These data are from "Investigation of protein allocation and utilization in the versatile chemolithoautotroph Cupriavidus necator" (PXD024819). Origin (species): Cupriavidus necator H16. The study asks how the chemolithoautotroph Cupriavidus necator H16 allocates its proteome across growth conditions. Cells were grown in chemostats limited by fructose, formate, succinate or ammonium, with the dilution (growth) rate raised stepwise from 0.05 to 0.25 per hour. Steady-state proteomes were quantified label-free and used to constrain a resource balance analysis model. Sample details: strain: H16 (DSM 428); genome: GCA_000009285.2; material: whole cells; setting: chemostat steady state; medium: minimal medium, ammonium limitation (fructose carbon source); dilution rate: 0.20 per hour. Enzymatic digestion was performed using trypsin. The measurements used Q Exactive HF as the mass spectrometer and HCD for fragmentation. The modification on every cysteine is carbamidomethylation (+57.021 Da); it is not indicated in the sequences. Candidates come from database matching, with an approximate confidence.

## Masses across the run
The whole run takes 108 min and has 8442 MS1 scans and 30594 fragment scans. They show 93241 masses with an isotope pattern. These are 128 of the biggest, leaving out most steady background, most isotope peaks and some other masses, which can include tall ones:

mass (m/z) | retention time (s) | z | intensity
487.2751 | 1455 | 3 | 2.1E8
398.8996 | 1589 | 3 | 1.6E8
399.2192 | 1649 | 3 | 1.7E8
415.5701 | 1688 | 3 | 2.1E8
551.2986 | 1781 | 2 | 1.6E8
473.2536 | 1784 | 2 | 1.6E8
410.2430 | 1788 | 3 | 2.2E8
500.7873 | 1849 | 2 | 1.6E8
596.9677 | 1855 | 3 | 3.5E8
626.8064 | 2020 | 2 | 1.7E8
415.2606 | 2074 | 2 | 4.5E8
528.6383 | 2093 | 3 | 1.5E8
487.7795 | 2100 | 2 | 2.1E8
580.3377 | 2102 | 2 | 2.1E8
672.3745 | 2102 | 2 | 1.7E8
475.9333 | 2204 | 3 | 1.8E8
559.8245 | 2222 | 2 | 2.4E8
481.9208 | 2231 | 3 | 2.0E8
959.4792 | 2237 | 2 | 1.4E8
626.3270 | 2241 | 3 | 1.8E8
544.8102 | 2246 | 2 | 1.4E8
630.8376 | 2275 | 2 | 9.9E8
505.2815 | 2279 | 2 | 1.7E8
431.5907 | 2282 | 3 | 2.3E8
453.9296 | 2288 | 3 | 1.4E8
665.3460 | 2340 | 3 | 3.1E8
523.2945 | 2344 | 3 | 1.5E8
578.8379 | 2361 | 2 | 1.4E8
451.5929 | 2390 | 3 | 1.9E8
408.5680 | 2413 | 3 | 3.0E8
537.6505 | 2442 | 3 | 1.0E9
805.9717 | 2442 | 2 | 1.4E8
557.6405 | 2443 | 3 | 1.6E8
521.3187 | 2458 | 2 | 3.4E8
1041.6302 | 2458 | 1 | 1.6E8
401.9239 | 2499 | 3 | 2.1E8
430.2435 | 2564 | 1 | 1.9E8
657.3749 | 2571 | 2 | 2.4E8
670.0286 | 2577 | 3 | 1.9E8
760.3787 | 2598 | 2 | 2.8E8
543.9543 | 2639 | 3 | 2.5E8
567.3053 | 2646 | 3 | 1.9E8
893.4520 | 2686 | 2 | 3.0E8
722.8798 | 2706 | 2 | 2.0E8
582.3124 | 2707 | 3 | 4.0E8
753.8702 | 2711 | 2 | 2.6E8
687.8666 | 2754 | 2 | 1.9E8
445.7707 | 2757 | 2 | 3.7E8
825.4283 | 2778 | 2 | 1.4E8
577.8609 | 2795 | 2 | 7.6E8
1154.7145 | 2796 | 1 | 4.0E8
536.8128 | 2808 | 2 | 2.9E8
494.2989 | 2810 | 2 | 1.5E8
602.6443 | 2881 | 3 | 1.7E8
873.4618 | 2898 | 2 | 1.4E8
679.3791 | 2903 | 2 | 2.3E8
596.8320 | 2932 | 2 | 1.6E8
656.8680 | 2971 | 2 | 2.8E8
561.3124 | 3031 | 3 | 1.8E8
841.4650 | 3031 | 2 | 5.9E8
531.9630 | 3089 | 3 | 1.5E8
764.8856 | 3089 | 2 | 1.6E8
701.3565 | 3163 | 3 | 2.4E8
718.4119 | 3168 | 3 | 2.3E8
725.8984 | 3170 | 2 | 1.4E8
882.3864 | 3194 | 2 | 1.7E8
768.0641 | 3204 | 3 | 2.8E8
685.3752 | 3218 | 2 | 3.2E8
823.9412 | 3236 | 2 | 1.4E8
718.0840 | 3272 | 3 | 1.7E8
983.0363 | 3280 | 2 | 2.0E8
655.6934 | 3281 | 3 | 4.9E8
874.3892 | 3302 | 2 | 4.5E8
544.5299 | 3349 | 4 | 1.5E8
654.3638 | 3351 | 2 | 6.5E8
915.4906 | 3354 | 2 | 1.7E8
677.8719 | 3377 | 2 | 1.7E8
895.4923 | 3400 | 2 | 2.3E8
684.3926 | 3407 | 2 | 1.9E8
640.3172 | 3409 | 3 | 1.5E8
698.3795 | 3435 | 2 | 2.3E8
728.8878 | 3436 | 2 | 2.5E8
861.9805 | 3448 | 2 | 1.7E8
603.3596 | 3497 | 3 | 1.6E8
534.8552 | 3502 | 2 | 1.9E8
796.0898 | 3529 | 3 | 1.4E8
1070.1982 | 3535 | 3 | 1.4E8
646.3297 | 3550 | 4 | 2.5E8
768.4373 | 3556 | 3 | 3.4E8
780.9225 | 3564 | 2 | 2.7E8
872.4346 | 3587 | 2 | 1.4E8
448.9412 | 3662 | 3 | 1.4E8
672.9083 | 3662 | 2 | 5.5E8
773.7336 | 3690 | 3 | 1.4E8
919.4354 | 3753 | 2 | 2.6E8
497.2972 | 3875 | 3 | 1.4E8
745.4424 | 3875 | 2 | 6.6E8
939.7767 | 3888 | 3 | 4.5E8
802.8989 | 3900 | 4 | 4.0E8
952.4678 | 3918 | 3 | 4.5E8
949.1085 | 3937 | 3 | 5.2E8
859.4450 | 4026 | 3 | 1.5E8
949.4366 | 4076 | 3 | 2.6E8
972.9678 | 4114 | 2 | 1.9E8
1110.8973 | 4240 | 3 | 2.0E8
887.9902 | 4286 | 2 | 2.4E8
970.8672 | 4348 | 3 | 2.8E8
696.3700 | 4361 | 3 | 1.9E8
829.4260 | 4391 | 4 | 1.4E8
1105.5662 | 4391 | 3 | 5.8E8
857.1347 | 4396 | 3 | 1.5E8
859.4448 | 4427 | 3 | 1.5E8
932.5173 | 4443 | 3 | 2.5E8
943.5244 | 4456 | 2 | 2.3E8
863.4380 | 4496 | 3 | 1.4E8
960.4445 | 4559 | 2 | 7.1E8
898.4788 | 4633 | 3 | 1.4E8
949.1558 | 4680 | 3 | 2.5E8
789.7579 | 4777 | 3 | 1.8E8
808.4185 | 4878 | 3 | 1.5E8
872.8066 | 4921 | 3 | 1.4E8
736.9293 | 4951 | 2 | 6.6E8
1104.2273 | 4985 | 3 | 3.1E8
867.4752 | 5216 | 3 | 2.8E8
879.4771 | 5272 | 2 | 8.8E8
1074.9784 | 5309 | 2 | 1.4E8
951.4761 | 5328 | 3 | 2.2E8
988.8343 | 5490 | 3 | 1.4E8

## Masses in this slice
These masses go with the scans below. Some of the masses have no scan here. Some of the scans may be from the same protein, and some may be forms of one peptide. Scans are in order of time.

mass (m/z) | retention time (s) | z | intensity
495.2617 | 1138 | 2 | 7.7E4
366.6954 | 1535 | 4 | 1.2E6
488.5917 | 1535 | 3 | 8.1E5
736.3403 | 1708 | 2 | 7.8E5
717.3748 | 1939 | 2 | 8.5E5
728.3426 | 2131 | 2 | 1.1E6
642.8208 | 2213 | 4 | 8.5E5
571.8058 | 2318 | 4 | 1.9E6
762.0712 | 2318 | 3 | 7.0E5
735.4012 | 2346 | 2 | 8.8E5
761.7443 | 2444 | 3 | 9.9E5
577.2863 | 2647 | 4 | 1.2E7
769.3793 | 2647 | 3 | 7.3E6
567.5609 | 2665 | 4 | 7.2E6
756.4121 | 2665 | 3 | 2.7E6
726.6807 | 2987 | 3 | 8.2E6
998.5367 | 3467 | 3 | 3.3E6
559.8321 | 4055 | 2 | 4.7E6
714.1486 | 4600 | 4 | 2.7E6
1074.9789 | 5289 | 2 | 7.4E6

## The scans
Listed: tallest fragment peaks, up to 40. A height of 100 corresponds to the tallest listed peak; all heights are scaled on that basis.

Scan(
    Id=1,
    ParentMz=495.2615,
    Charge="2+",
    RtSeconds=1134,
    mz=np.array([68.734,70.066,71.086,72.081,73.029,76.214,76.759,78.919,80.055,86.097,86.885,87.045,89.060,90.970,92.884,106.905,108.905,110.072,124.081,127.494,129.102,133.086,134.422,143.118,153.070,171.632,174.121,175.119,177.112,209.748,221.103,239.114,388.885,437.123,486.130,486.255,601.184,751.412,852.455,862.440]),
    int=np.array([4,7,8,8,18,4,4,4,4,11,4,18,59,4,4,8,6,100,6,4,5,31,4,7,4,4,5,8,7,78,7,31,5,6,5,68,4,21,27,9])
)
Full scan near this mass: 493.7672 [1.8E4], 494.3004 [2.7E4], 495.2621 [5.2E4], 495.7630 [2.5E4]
Candidate sequences: {"HTTASVFAR": 0.55, "anything else": 0.45}
Source protein: sulfate adenylyltransferase (cysN1, Q0K7F0), if the peptide is right
Annotated peaks: imm(V) = 72.08; imm(H) = 110.07; y1 = 175.12; b2-18 = 221.10; b2 = 239.11; precursor-18^2+ = 486.26; y7 = 751.41; y8 = 852.46

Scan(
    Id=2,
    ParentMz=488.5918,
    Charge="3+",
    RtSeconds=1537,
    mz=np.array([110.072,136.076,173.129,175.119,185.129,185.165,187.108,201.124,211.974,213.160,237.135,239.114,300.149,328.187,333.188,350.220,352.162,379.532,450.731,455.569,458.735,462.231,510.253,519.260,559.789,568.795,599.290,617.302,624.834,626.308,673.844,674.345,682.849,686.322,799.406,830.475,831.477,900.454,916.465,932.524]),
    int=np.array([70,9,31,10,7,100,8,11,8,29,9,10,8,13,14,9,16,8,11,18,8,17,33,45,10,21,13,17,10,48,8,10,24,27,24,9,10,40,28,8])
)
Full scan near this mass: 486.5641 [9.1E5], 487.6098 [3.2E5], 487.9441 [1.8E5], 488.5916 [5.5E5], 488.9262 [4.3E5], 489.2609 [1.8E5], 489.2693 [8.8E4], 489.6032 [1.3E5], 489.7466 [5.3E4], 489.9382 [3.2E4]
Candidate sequences: {"VLDVHTLSHETGR": 0.99}
Source protein: sulfate adenylyltransferase (cysN1, Q0K7F0)
Annotated peaks: imm(H) = 110.07; internal-LS-28 = 173.13; y1 = 175.12; a2 = 185.17; internal-LS = 201.12; b2 = 213.16; internal-VH = 237.14; internal-HT = 239.11; y5^2+ = 300.15; b3 = 328.19; y3 = 333.19; internal-DVH = 352.16; y10^3+ = 379.53; y8^2+ = 450.73; y12^3+ = 455.57; y4 = 462.23; y9-18^2+ = 510.25; y9^2+ = 519.26; y10-18^2+ = 559.79; y10^2+ = 568.80; y5 = 599.29; y11-18^2+ = 617.30; y11^2+ = 626.31; y12-18^2+ = 673.84; y12-18^2+ iso1 = 674.35; y12^2+ = 682.85; y6 = 686.32; y7 = 799.41; y8 = 900.45

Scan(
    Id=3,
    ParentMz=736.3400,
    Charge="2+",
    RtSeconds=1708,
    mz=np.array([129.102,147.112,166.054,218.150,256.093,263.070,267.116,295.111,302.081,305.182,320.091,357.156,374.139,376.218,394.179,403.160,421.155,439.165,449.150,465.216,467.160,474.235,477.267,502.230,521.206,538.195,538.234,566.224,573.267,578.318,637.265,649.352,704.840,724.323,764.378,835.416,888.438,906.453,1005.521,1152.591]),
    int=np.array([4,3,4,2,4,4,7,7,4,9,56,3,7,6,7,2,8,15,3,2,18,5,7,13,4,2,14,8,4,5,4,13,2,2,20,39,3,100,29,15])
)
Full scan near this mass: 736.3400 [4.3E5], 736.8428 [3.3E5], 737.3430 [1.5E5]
Candidate sequences: {"GDM[Oxidation]FVAADATTASAK": 0.99}
Source protein: sulfate adenylyltransferase (cysN1, Q0K7F0)
Annotated peaks: y1-18 = 129.10; y1 = 147.11; y2 = 218.15; b3-64 = 256.09; internal-DM[Oxidation] = 263.07; internal-M[Oxidation]F-28 = 267.12; internal-M[Oxidation]F = 295.11; b3-18 = 302.08; y3 = 305.18; b3 = 320.09; y4 = 376.22; internal-M[Oxidation]FV = 394.18; b4-64 = 403.16; a4 = 439.17; b4-18 = 449.15; internal-M[Oxidation]FVA = 465.22; b4 = 467.16; y5 = 477.27; b5-64 = 502.23; a5 = 538.23; b5 = 566.22; b6-64 = 573.27; y6 = 578.32; b6 = 637.27; y7 = 649.35; y8 = 764.38; y9 = 835.42; y10-18 = 888.44; y10 = 906.45; y11 = 1005.52; y12 = 1152.59

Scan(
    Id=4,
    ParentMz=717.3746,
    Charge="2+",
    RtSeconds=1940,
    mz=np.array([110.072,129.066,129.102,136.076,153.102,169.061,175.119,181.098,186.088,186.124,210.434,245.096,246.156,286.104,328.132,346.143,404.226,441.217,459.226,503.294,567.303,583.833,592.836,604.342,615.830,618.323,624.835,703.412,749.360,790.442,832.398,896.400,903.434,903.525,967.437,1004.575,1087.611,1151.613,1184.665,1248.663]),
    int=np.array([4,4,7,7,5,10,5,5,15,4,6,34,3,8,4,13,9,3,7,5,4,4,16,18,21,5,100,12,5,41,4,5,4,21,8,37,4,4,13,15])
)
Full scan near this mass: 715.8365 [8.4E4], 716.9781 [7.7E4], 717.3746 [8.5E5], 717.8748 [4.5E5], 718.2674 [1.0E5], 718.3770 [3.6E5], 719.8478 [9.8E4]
Candidate sequences: {"GQPM[Oxidation]TLSVTVGTAR": 0.99}
Source protein: Probable periplasmic serine endoprotease DegP-like (H16_B0159, Q0K4W4)
Annotated peaks: b2-17 = 169.06; y1 = 175.12; b2 = 186.09; internal-PM[Oxidation] = 245.10; y2 = 246.16; internal-PM[Oxidation]T-18 = 328.13; internal-PM[Oxidation]T = 346.14; y4 = 404.23; internal-PM[Oxidation]TL = 459.23; y5 = 503.29; y11-18^2+ = 567.30; y12-64^2+ = 592.84; y6 = 604.34; y12-18^2+ = 615.83; y12^2+ = 624.84; y7 = 703.41; y8 = 790.44; y9 = 903.53; y10 = 1004.58; y11-64 = 1087.61; y11 = 1151.61; y12-64 = 1184.67; y12 = 1248.66

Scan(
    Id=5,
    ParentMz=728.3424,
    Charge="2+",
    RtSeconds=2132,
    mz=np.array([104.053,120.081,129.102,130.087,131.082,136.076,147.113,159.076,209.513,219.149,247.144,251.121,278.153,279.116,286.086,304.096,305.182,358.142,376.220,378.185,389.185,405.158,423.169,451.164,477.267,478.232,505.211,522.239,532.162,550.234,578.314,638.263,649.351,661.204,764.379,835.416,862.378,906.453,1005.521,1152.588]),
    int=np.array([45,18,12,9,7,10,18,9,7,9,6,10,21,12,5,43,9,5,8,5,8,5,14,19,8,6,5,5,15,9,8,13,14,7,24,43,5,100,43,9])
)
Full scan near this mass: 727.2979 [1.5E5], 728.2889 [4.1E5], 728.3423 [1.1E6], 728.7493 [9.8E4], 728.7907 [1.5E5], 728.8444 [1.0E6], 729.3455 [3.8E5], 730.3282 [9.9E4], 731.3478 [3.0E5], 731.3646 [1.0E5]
Relative to scan 3, the neutral mass is about 16.00 Da lighter. The peaks in common include scan 3's y5, y6, y7, y8, y9, y10, y11 and y12. Moved by the same mass: scan 3's b3 to 304.10, b4 to 451.16, b5 to 550.23.
Candidate sequences: {"GDMFVAADATTASAK": 0.99}
Source protein: sulfate adenylyltransferase (cysN1, Q0K7F0)
Annotated peaks: imm(M) = 104.05; imm(F) = 120.08; y1-18 = 129.10; y1-17 = 130.09; internal-AS-28 = 131.08; y1 = 147.11; internal-AS = 159.08; internal-FV-28 = 219.15; internal-FV = 247.14; internal-MF-28 = 251.12; internal-MF = 279.12; b3-18 = 286.09; b3 = 304.10; y3 = 305.18; y4 = 376.22; internal-MFV = 378.19; a4 = 423.17; b4 = 451.16; y5 = 477.27; a5 = 522.24; b5 = 550.23; y6 = 578.31; y7 = 649.35; y8 = 764.38; y9 = 835.42; y10 = 906.45; y11 = 1005.52; y12 = 1152.59

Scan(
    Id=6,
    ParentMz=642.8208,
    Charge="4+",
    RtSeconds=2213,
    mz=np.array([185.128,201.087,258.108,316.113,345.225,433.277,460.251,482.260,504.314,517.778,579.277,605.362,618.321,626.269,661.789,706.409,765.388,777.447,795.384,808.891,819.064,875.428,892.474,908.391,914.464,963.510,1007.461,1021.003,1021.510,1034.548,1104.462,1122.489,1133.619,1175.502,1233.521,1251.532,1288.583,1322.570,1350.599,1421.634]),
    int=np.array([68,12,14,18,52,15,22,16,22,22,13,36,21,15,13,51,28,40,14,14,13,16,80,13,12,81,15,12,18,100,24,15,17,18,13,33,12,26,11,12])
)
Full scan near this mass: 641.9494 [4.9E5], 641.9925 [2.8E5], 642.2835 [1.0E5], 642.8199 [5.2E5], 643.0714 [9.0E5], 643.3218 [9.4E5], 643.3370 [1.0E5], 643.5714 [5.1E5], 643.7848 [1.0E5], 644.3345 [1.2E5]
Candidate sequences: {"LAEDVDVSRGDMFVAADATTASAKK": 0.99}
Source protein: sulfate adenylyltransferase (cysN1, Q0K7F0)
Annotated peaks: b2 = 185.13; internal-AE = 201.09; internal-AAD = 258.11; internal-AED = 316.11; y4 = 433.28; y10^2+ = 482.26; y5 = 504.31; y11^2+ = 517.78; b11^2+ = 579.28; y6 = 605.36; y7 = 706.41; y8 = 777.45; y23^3+ = 795.38; y24^3+ = 819.06; y9 = 892.47; y10 = 963.51; y20^2+ = 1021.00; y20^2+ iso1 = 1021.51; y11 = 1034.55; y12 = 1133.62; b12 = 1288.58

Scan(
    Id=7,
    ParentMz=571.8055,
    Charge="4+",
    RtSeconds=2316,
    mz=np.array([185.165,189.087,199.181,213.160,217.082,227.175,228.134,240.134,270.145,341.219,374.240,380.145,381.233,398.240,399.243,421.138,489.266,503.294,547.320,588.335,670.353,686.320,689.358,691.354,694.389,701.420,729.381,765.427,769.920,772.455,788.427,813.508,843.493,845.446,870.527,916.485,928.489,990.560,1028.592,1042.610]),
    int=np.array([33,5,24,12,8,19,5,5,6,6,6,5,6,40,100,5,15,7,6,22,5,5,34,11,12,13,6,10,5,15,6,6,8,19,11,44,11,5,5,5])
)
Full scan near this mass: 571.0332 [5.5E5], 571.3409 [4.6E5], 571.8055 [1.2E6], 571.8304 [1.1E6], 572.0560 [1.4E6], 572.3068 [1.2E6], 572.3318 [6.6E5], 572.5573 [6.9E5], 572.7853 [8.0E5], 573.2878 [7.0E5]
Candidate sequences: {"VLSDM[Oxidation]AIHDKPAFAAIVN[Deamidated]QVK": 0.90}
Source protein: Large ribosomal subunit protein bL20 (rplT, Q0KBZ0)
Annotated peaks: a2 = 185.17; b2 = 213.16; y3 = 374.24; internal-SDM[Oxidation]A = 421.14; y4 = 489.27; y5 = 588.34; y19^3+ = 691.35; y6 = 701.42; y14^2+ = 769.92; y7 = 772.46; y8 = 843.49; y9 = 990.56

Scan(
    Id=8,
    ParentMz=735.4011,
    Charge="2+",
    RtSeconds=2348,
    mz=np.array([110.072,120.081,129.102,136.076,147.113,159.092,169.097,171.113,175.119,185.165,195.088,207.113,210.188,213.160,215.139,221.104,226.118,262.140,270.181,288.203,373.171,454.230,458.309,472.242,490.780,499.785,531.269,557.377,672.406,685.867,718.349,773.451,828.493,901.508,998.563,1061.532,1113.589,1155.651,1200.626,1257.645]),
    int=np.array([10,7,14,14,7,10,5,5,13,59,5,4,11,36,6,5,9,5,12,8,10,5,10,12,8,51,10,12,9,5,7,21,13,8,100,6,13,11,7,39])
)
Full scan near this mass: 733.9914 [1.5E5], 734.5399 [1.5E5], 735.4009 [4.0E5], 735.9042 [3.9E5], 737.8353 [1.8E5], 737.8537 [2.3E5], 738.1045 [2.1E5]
Candidate sequences: {"VLGSDPQTDVAVIR": 0.99}
Source protein: Probable periplasmic serine endoprotease DegP-like (H16_B0159, Q0K4W4)
Annotated peaks: internal-LG = 171.11; y1 = 175.12; a2 = 185.17; b2 = 213.16; internal-PQ = 226.12; b3 = 270.18; y2 = 288.20; internal-LGSD = 373.17; b5-18 = 454.23; y4 = 458.31; b5 = 472.24; y9-18^2+ = 490.78; y9^2+ = 499.79; y5 = 557.38; y6 = 672.41; y13^2+ = 685.87; y7 = 773.45; y8 = 901.51; y9 = 998.56; y10 = 1113.59; y11 = 1200.63; y12 = 1257.65

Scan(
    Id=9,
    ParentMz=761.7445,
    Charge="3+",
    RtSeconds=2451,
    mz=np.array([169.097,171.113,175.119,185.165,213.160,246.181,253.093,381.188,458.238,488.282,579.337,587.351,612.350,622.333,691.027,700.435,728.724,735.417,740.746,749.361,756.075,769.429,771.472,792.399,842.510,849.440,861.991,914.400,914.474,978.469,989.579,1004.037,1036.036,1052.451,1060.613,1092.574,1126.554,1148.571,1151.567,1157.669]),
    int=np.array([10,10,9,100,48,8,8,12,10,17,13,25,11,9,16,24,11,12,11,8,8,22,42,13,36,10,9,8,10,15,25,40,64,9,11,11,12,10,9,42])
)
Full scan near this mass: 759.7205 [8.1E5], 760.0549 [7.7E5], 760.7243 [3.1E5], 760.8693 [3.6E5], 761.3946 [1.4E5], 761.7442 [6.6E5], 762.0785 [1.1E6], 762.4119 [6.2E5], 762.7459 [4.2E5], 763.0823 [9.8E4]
Compared with scan 7, the neutral mass is about 0.98 Da lighter. Shared peaks include scan 7's b2. Shifted by that mass: scan 7's y4 to 488.28, y5 to 587.35, y6 to 700.44, y7 to 771.47, y8 to 842.51.
Candidate sequences: {"VLSDM[Oxidation]AIHDKPAFAAIVNQVK": 0.99}
Source protein: Large ribosomal subunit protein bL20 (rplT, Q0KBZ0)
Annotated peaks: internal-PA = 169.10; a2 = 185.17; b2 = 213.16; y2 = 246.18; internal-HD = 253.09; internal-HDK = 381.19; internal-PAFAA = 458.24; y4 = 488.28; y11^2+ = 579.34; y5 = 587.35; y19^3+ = 691.03; y6 = 700.44; y20^3+ = 728.72; precursor-17^3+ = 756.08; y14^2+ = 769.43; y7 = 771.47; b15^2+ = 792.40; y8 = 842.51; y9 = 989.58; y19-64^2+ = 1004.04; y19^2+ = 1036.04; y10 = 1060.61; y20^2+ = 1092.57; b10 = 1126.55; y11 = 1157.67

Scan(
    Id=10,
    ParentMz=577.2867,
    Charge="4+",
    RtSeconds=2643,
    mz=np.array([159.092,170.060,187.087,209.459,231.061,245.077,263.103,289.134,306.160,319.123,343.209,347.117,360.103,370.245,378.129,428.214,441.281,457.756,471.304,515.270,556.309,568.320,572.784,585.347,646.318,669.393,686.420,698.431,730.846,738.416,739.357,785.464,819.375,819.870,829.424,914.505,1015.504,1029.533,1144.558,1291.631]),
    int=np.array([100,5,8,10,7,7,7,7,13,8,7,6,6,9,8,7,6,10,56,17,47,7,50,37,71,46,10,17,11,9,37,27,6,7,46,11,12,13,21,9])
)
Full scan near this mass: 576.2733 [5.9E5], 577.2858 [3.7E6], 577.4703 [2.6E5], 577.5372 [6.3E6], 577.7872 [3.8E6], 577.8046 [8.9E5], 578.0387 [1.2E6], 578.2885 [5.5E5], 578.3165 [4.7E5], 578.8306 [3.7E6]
Candidate sequences: {"KLQADLCWFDDESLNPARK": 0.99}
Source protein: sulfate adenylyltransferase (cysN1, Q0K7F0)
Annotated peaks: imm(W) = 159.09; internal-DD = 231.06; internal-DE = 245.08; internal-FD = 263.10; internal-CW-28 = 319.12; internal-CW = 347.12; internal-DDE = 360.10; b3 = 370.25; internal-FDD = 378.13; internal-LQAD = 428.21; b4 = 441.28; y8^2+ = 457.76; y4 = 471.30; y9^2+ = 515.27; b5 = 556.31; y5-17 = 568.32; y10^2+ = 572.78; y5 = 585.35; y11^2+ = 646.32; b6 = 669.39; y6 = 698.43; y12-17^2+ = 730.85; y12^2+ = 739.36; y7 = 785.46; y13^2+ = 819.38; y13^2+ iso1 = 819.87; b7 = 829.42; y8 = 914.51; b8 = 1015.50; y9 = 1029.53; y10 = 1144.56; y11 = 1291.63

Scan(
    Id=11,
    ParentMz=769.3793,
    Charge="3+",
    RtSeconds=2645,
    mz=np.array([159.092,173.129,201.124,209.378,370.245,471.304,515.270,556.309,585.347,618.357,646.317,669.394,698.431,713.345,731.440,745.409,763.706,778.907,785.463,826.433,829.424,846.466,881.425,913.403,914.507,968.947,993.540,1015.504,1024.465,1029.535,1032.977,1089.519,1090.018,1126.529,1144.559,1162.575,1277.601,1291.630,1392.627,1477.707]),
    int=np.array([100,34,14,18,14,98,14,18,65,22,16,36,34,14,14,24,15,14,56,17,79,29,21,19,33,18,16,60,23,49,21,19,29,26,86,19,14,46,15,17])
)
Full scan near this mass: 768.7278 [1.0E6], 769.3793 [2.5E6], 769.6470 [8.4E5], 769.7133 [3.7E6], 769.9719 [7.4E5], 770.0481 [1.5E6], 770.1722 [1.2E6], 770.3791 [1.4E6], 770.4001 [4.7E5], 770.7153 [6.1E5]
The same neutral mass as scan 10, in a different charge state and at about the same time. Recurring here: scan 10's y6, y7, y8, y9, y9^2+, y10, y11 and y11^2+.
Candidate sequences: {"KLQADLCWFDDESLNPARK": 0.99}
Source protein: sulfate adenylyltransferase (cysN1, Q0K7F0)
Annotated peaks: imm(W) = 159.09; internal-SL-28 = 173.13; internal-SL = 201.12; b3 = 370.25; y4 = 471.30; y9^2+ = 515.27; b5 = 556.31; y5 = 585.35; y11^2+ = 646.32; b6 = 669.39; y6 = 698.43; precursor-17^3+ = 763.71; y7 = 785.46; b7 = 829.42; y8 = 914.51; y16^2+ = 968.95; b8 = 1015.50; y17-17^2+ = 1024.47; y9 = 1029.54; y17^2+ = 1032.98; y18^2+ = 1089.52; y18^2+ iso1 = 1090.02; y10 = 1144.56; b9 = 1162.58; b10 = 1277.60; y11 = 1291.63; b11 = 1392.63; y12 = 1477.71

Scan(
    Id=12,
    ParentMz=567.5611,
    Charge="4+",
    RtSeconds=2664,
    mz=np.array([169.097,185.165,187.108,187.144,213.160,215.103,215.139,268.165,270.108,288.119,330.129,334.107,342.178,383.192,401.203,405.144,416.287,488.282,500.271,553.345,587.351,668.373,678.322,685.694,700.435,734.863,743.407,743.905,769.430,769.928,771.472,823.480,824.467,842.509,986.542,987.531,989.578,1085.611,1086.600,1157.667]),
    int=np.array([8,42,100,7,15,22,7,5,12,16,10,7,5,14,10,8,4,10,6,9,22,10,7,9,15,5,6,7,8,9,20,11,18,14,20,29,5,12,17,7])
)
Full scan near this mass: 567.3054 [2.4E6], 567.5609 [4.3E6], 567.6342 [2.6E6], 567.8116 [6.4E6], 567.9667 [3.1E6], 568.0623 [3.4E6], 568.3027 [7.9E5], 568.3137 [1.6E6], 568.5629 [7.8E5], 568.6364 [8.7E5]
Compared with scan 9, this peptide measures about 16.00 Da lighter. The peaks in common include that scan's y4, y5, y6, y7, y8, y9, y11 and y14^2+. Moved by the same mass, divided by the ion's charge: scan 9's y19^3+ to 685.69.
Candidate sequences: {"VLSDMAIHDKPAFAAIVNQVK": 0.90}
Source protein: Large ribosomal subunit protein bL20 (rplT, Q0KBZ0)
Annotated peaks: a2 = 185.17; b2 = 213.16; internal-SDM = 334.11; internal-VNQ = 342.18; internal-SDMA = 405.14; y4 = 488.28; y5 = 587.35; y19^3+ = 685.69; y6 = 700.44; y14^2+ = 769.43; y14^2+ iso1 = 769.93; y7 = 771.47; y8 = 842.51; y9 = 989.58; y11 = 1157.67
Likely also present: DVDATIVYGVNHGVLK [z=3] - b2 = 215.10; b3 = 330.13; y4 = 416.29; y5 = 553.35; y8 = 823.48; y9 = 986.54; y10 = 1085.61

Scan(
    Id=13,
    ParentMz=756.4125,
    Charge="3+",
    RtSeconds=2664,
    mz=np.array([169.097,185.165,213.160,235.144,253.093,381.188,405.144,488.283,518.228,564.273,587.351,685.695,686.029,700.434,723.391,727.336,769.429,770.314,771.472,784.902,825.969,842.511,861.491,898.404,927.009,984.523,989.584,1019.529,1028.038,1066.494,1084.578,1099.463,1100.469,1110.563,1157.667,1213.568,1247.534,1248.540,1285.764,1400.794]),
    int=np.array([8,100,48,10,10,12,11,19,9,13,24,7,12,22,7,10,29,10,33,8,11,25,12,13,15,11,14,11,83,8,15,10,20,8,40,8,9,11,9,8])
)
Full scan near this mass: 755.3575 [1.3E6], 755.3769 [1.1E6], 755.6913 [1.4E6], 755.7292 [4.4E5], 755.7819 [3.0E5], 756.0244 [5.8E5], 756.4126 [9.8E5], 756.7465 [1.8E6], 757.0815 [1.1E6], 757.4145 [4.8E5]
Same neutral mass as scan 12, in a different charge state and at about the same time. Shared peaks include that scan's y5, y6, y7, y8, y9, y11, y14^2+ and y19^3+.
Candidate sequences: {"VLSDMAIHDKPAFAAIVNQVK": 0.99}
Source protein: Large ribosomal subunit protein bL20 (rplT, Q0KBZ0)
Annotated peaks: internal-PA = 169.10; a2 = 185.17; b2 = 213.16; internal-HD = 253.09; internal-HDK = 381.19; internal-SDMA = 405.14; y4 = 488.28; y5 = 587.35; y19^3+ = 685.70; y19^3+ iso1 = 686.03; y6 = 700.43; y20^3+ = 723.39; y14^2+ = 769.43; y7 = 771.47; y15^2+ = 825.97; y8 = 842.51; y16^2+ = 861.49; y17^2+ = 927.01; y18^2+ = 984.52; y9 = 989.58; y19-17^2+ = 1019.53; y19^2+ = 1028.04; y20^2+ = 1084.58; b10 = 1110.56; y11 = 1157.67; y12 = 1285.76; y13 = 1400.79

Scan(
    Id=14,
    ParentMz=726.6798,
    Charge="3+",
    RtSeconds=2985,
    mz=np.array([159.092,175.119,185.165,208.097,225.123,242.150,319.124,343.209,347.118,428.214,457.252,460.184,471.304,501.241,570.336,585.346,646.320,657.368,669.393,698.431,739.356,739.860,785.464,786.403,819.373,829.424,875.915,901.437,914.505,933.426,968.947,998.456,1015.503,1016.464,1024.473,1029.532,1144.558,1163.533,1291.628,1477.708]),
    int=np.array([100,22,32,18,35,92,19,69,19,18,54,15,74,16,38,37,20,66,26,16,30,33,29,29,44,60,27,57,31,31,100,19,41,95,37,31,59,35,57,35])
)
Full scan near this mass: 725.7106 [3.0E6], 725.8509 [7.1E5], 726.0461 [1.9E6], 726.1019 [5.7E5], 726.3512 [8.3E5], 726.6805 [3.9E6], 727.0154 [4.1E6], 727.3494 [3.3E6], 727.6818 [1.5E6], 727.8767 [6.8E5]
Compared with scan 11, the neutral mass is about 128.10 Da lighter. Recurring here: that scan's y7, y8, y9, y10, y11, y11^2+, y12 and y16^2+. Moved by the same mass: scan 11's b3 to 242.15 (b2 here), b5 to 428.21 (b4 here).
Candidate sequences: {"LQADLCWFDDESLNPARK": 0.99}
Source protein: sulfate adenylyltransferase (cysN1, Q0K7F0)
Annotated peaks: imm(W) = 159.09; b2-17 = 225.12; b2 = 242.15; internal-CW-28 = 319.12; internal-CW = 347.12; b4 = 428.21; internal-ADLC = 460.18; y4 = 471.30; y5 = 585.35; y11^2+ = 646.32; y6 = 698.43; y12^2+ = 739.36; y12^2+ iso1 = 739.86; y7 = 785.46; y13^2+ = 819.37; y14^2+ = 875.92; y8 = 914.51; y15^2+ = 933.43; y16^2+ = 968.95; b17^2+ = 1016.46; y9 = 1029.53; y10 = 1144.56; y11 = 1291.63; y12 = 1477.71

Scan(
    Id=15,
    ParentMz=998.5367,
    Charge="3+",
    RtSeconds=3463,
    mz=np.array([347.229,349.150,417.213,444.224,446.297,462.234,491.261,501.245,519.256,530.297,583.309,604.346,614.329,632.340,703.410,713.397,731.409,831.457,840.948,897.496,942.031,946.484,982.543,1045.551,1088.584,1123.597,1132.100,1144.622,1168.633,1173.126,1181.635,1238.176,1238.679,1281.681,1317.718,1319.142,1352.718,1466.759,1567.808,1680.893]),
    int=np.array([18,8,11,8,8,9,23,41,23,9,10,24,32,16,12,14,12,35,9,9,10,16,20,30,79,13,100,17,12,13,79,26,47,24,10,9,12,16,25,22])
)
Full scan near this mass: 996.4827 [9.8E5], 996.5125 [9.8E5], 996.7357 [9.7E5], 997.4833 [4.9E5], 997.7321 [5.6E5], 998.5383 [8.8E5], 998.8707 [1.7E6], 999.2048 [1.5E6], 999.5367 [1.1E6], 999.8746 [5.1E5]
Candidate sequences: {"GLGSGFIVSPDGLILTNAHVVDGAQEVTVK": 0.98}
Source protein: Probable periplasmic serine endoprotease DegP-like (H16_B0159, Q0K4W4)
Annotated peaks: y3 = 347.23; internal-GSGF = 349.15; y4 = 446.30; a6 = 491.26; b6-18 = 501.25; b6 = 519.26; a7 = 604.35; b7-18 = 614.33; b7 = 632.34; a8 = 703.41; b8-18 = 713.40; b8 = 731.41; y8 = 831.46; y16^2+ = 840.95; y17^2+ = 897.50; y9 = 946.48; y19^2+ = 982.54; y10 = 1045.55; y21^2+ = 1088.58; y22-17^2+ = 1123.60; y22^2+ = 1132.10; y11 = 1144.62; y23-17^2+ = 1173.13; y23^2+ = 1181.64; y24^2+ = 1238.18; y24^2+ iso1 = 1238.68; y12 = 1281.68; y13 = 1352.72; y14 = 1466.76; y15 = 1567.81; y16 = 1680.89

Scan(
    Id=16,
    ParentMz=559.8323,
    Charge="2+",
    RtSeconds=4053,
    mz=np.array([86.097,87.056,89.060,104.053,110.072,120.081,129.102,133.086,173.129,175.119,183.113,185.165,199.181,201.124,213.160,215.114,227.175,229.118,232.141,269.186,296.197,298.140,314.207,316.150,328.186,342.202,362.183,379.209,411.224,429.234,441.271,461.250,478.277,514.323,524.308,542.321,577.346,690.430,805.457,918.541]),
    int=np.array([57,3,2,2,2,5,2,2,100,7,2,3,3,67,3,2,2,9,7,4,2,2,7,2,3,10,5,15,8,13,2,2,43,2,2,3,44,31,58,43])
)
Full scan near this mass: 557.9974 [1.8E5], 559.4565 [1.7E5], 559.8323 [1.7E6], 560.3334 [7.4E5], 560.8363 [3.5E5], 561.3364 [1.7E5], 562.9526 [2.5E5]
Candidate sequences: {"LSLIEYPKR": 0.80, "anything else": 0.20}
Source protein: Two domain protein: VgrG and COG4253 (H16_B1132, Q0K251), if the peptide is right
Annotated peaks: imm(L/I) = 86.10; a2 = 173.13; y1 = 175.12; b2-18 = 183.11; internal-LI-28 = 199.18; b2 = 201.12; internal-LI = 227.18; b3-18 = 296.20; b3 = 314.21; y6 = 805.46; y7 = 918.54

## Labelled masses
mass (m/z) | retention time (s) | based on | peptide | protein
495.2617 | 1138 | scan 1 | HTTASVFAR (uncertain) | cysN1, if the peptide is right
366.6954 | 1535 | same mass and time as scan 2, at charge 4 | VLDVHTLSHETGR | cysN1
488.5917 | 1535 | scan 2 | VLDVHTLSHETGR | cysN1
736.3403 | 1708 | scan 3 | GDM[Oxidation]FVAADATTASAK | cysN1
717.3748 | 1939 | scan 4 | GQPM[Oxidation]TLSVTVGTAR | Probable periplasmic serine endoprotease DegP-like (Q0K4W4)
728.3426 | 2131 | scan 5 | GDMFVAADATTASAK | cysN1
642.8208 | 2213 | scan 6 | LAEDVDVSRGDMFVAADATTASAKK | cysN1
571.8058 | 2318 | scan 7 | VLSDM[Oxidation]AIHDKPAFAAIVN[Deamidated]QVK | rplT
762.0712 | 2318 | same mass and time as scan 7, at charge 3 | VLSDM[Oxidation]AIHDKPAFAAIVN[Deamidated]QVK | rplT
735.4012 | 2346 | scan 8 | VLGSDPQTDVAVIR | Probable periplasmic serine endoprotease DegP-like (Q0K4W4)
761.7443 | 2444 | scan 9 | VLSDM[Oxidation]AIHDKPAFAAIVNQVK | rplT
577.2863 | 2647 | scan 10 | KLQADLCWFDDESLNPARK | cysN1
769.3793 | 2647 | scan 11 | KLQADLCWFDDESLNPARK | cysN1
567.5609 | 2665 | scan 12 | VLSDMAIHDKPAFAAIVNQVK | rplT
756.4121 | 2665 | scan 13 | VLSDMAIHDKPAFAAIVNQVK | rplT
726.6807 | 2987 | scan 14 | LQADLCWFDDESLNPARK | cysN1
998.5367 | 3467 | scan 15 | GLGSGFIVSPDGLILTNAHVVDGAQEVTVK | Probable periplasmic serine endoprotease DegP-like (Q0K4W4)
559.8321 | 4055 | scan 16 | LSLIEYPKR (uncertain) | Two domain protein: VgrG and COG4253 (Q0K251), if the peptide is right
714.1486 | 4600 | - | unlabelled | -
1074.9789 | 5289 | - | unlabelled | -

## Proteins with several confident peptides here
- Scans 2, 3, 5, 6, 10, 11 and 14: 5 peptides of sulfate adenylyltransferase (cysN1, Q0K7F0). These scans cover residues 307-349 and 369-381 of its 434 residues. Scan 1 may belong here too.
- Scans 4, 8 and 15: 3 peptides of Probable periplasmic serine endoprotease DegP-like (H16_B0159, Q0K4W4). These scans cover residues 118-147, 158-171 and 374-387 of its 488 residues.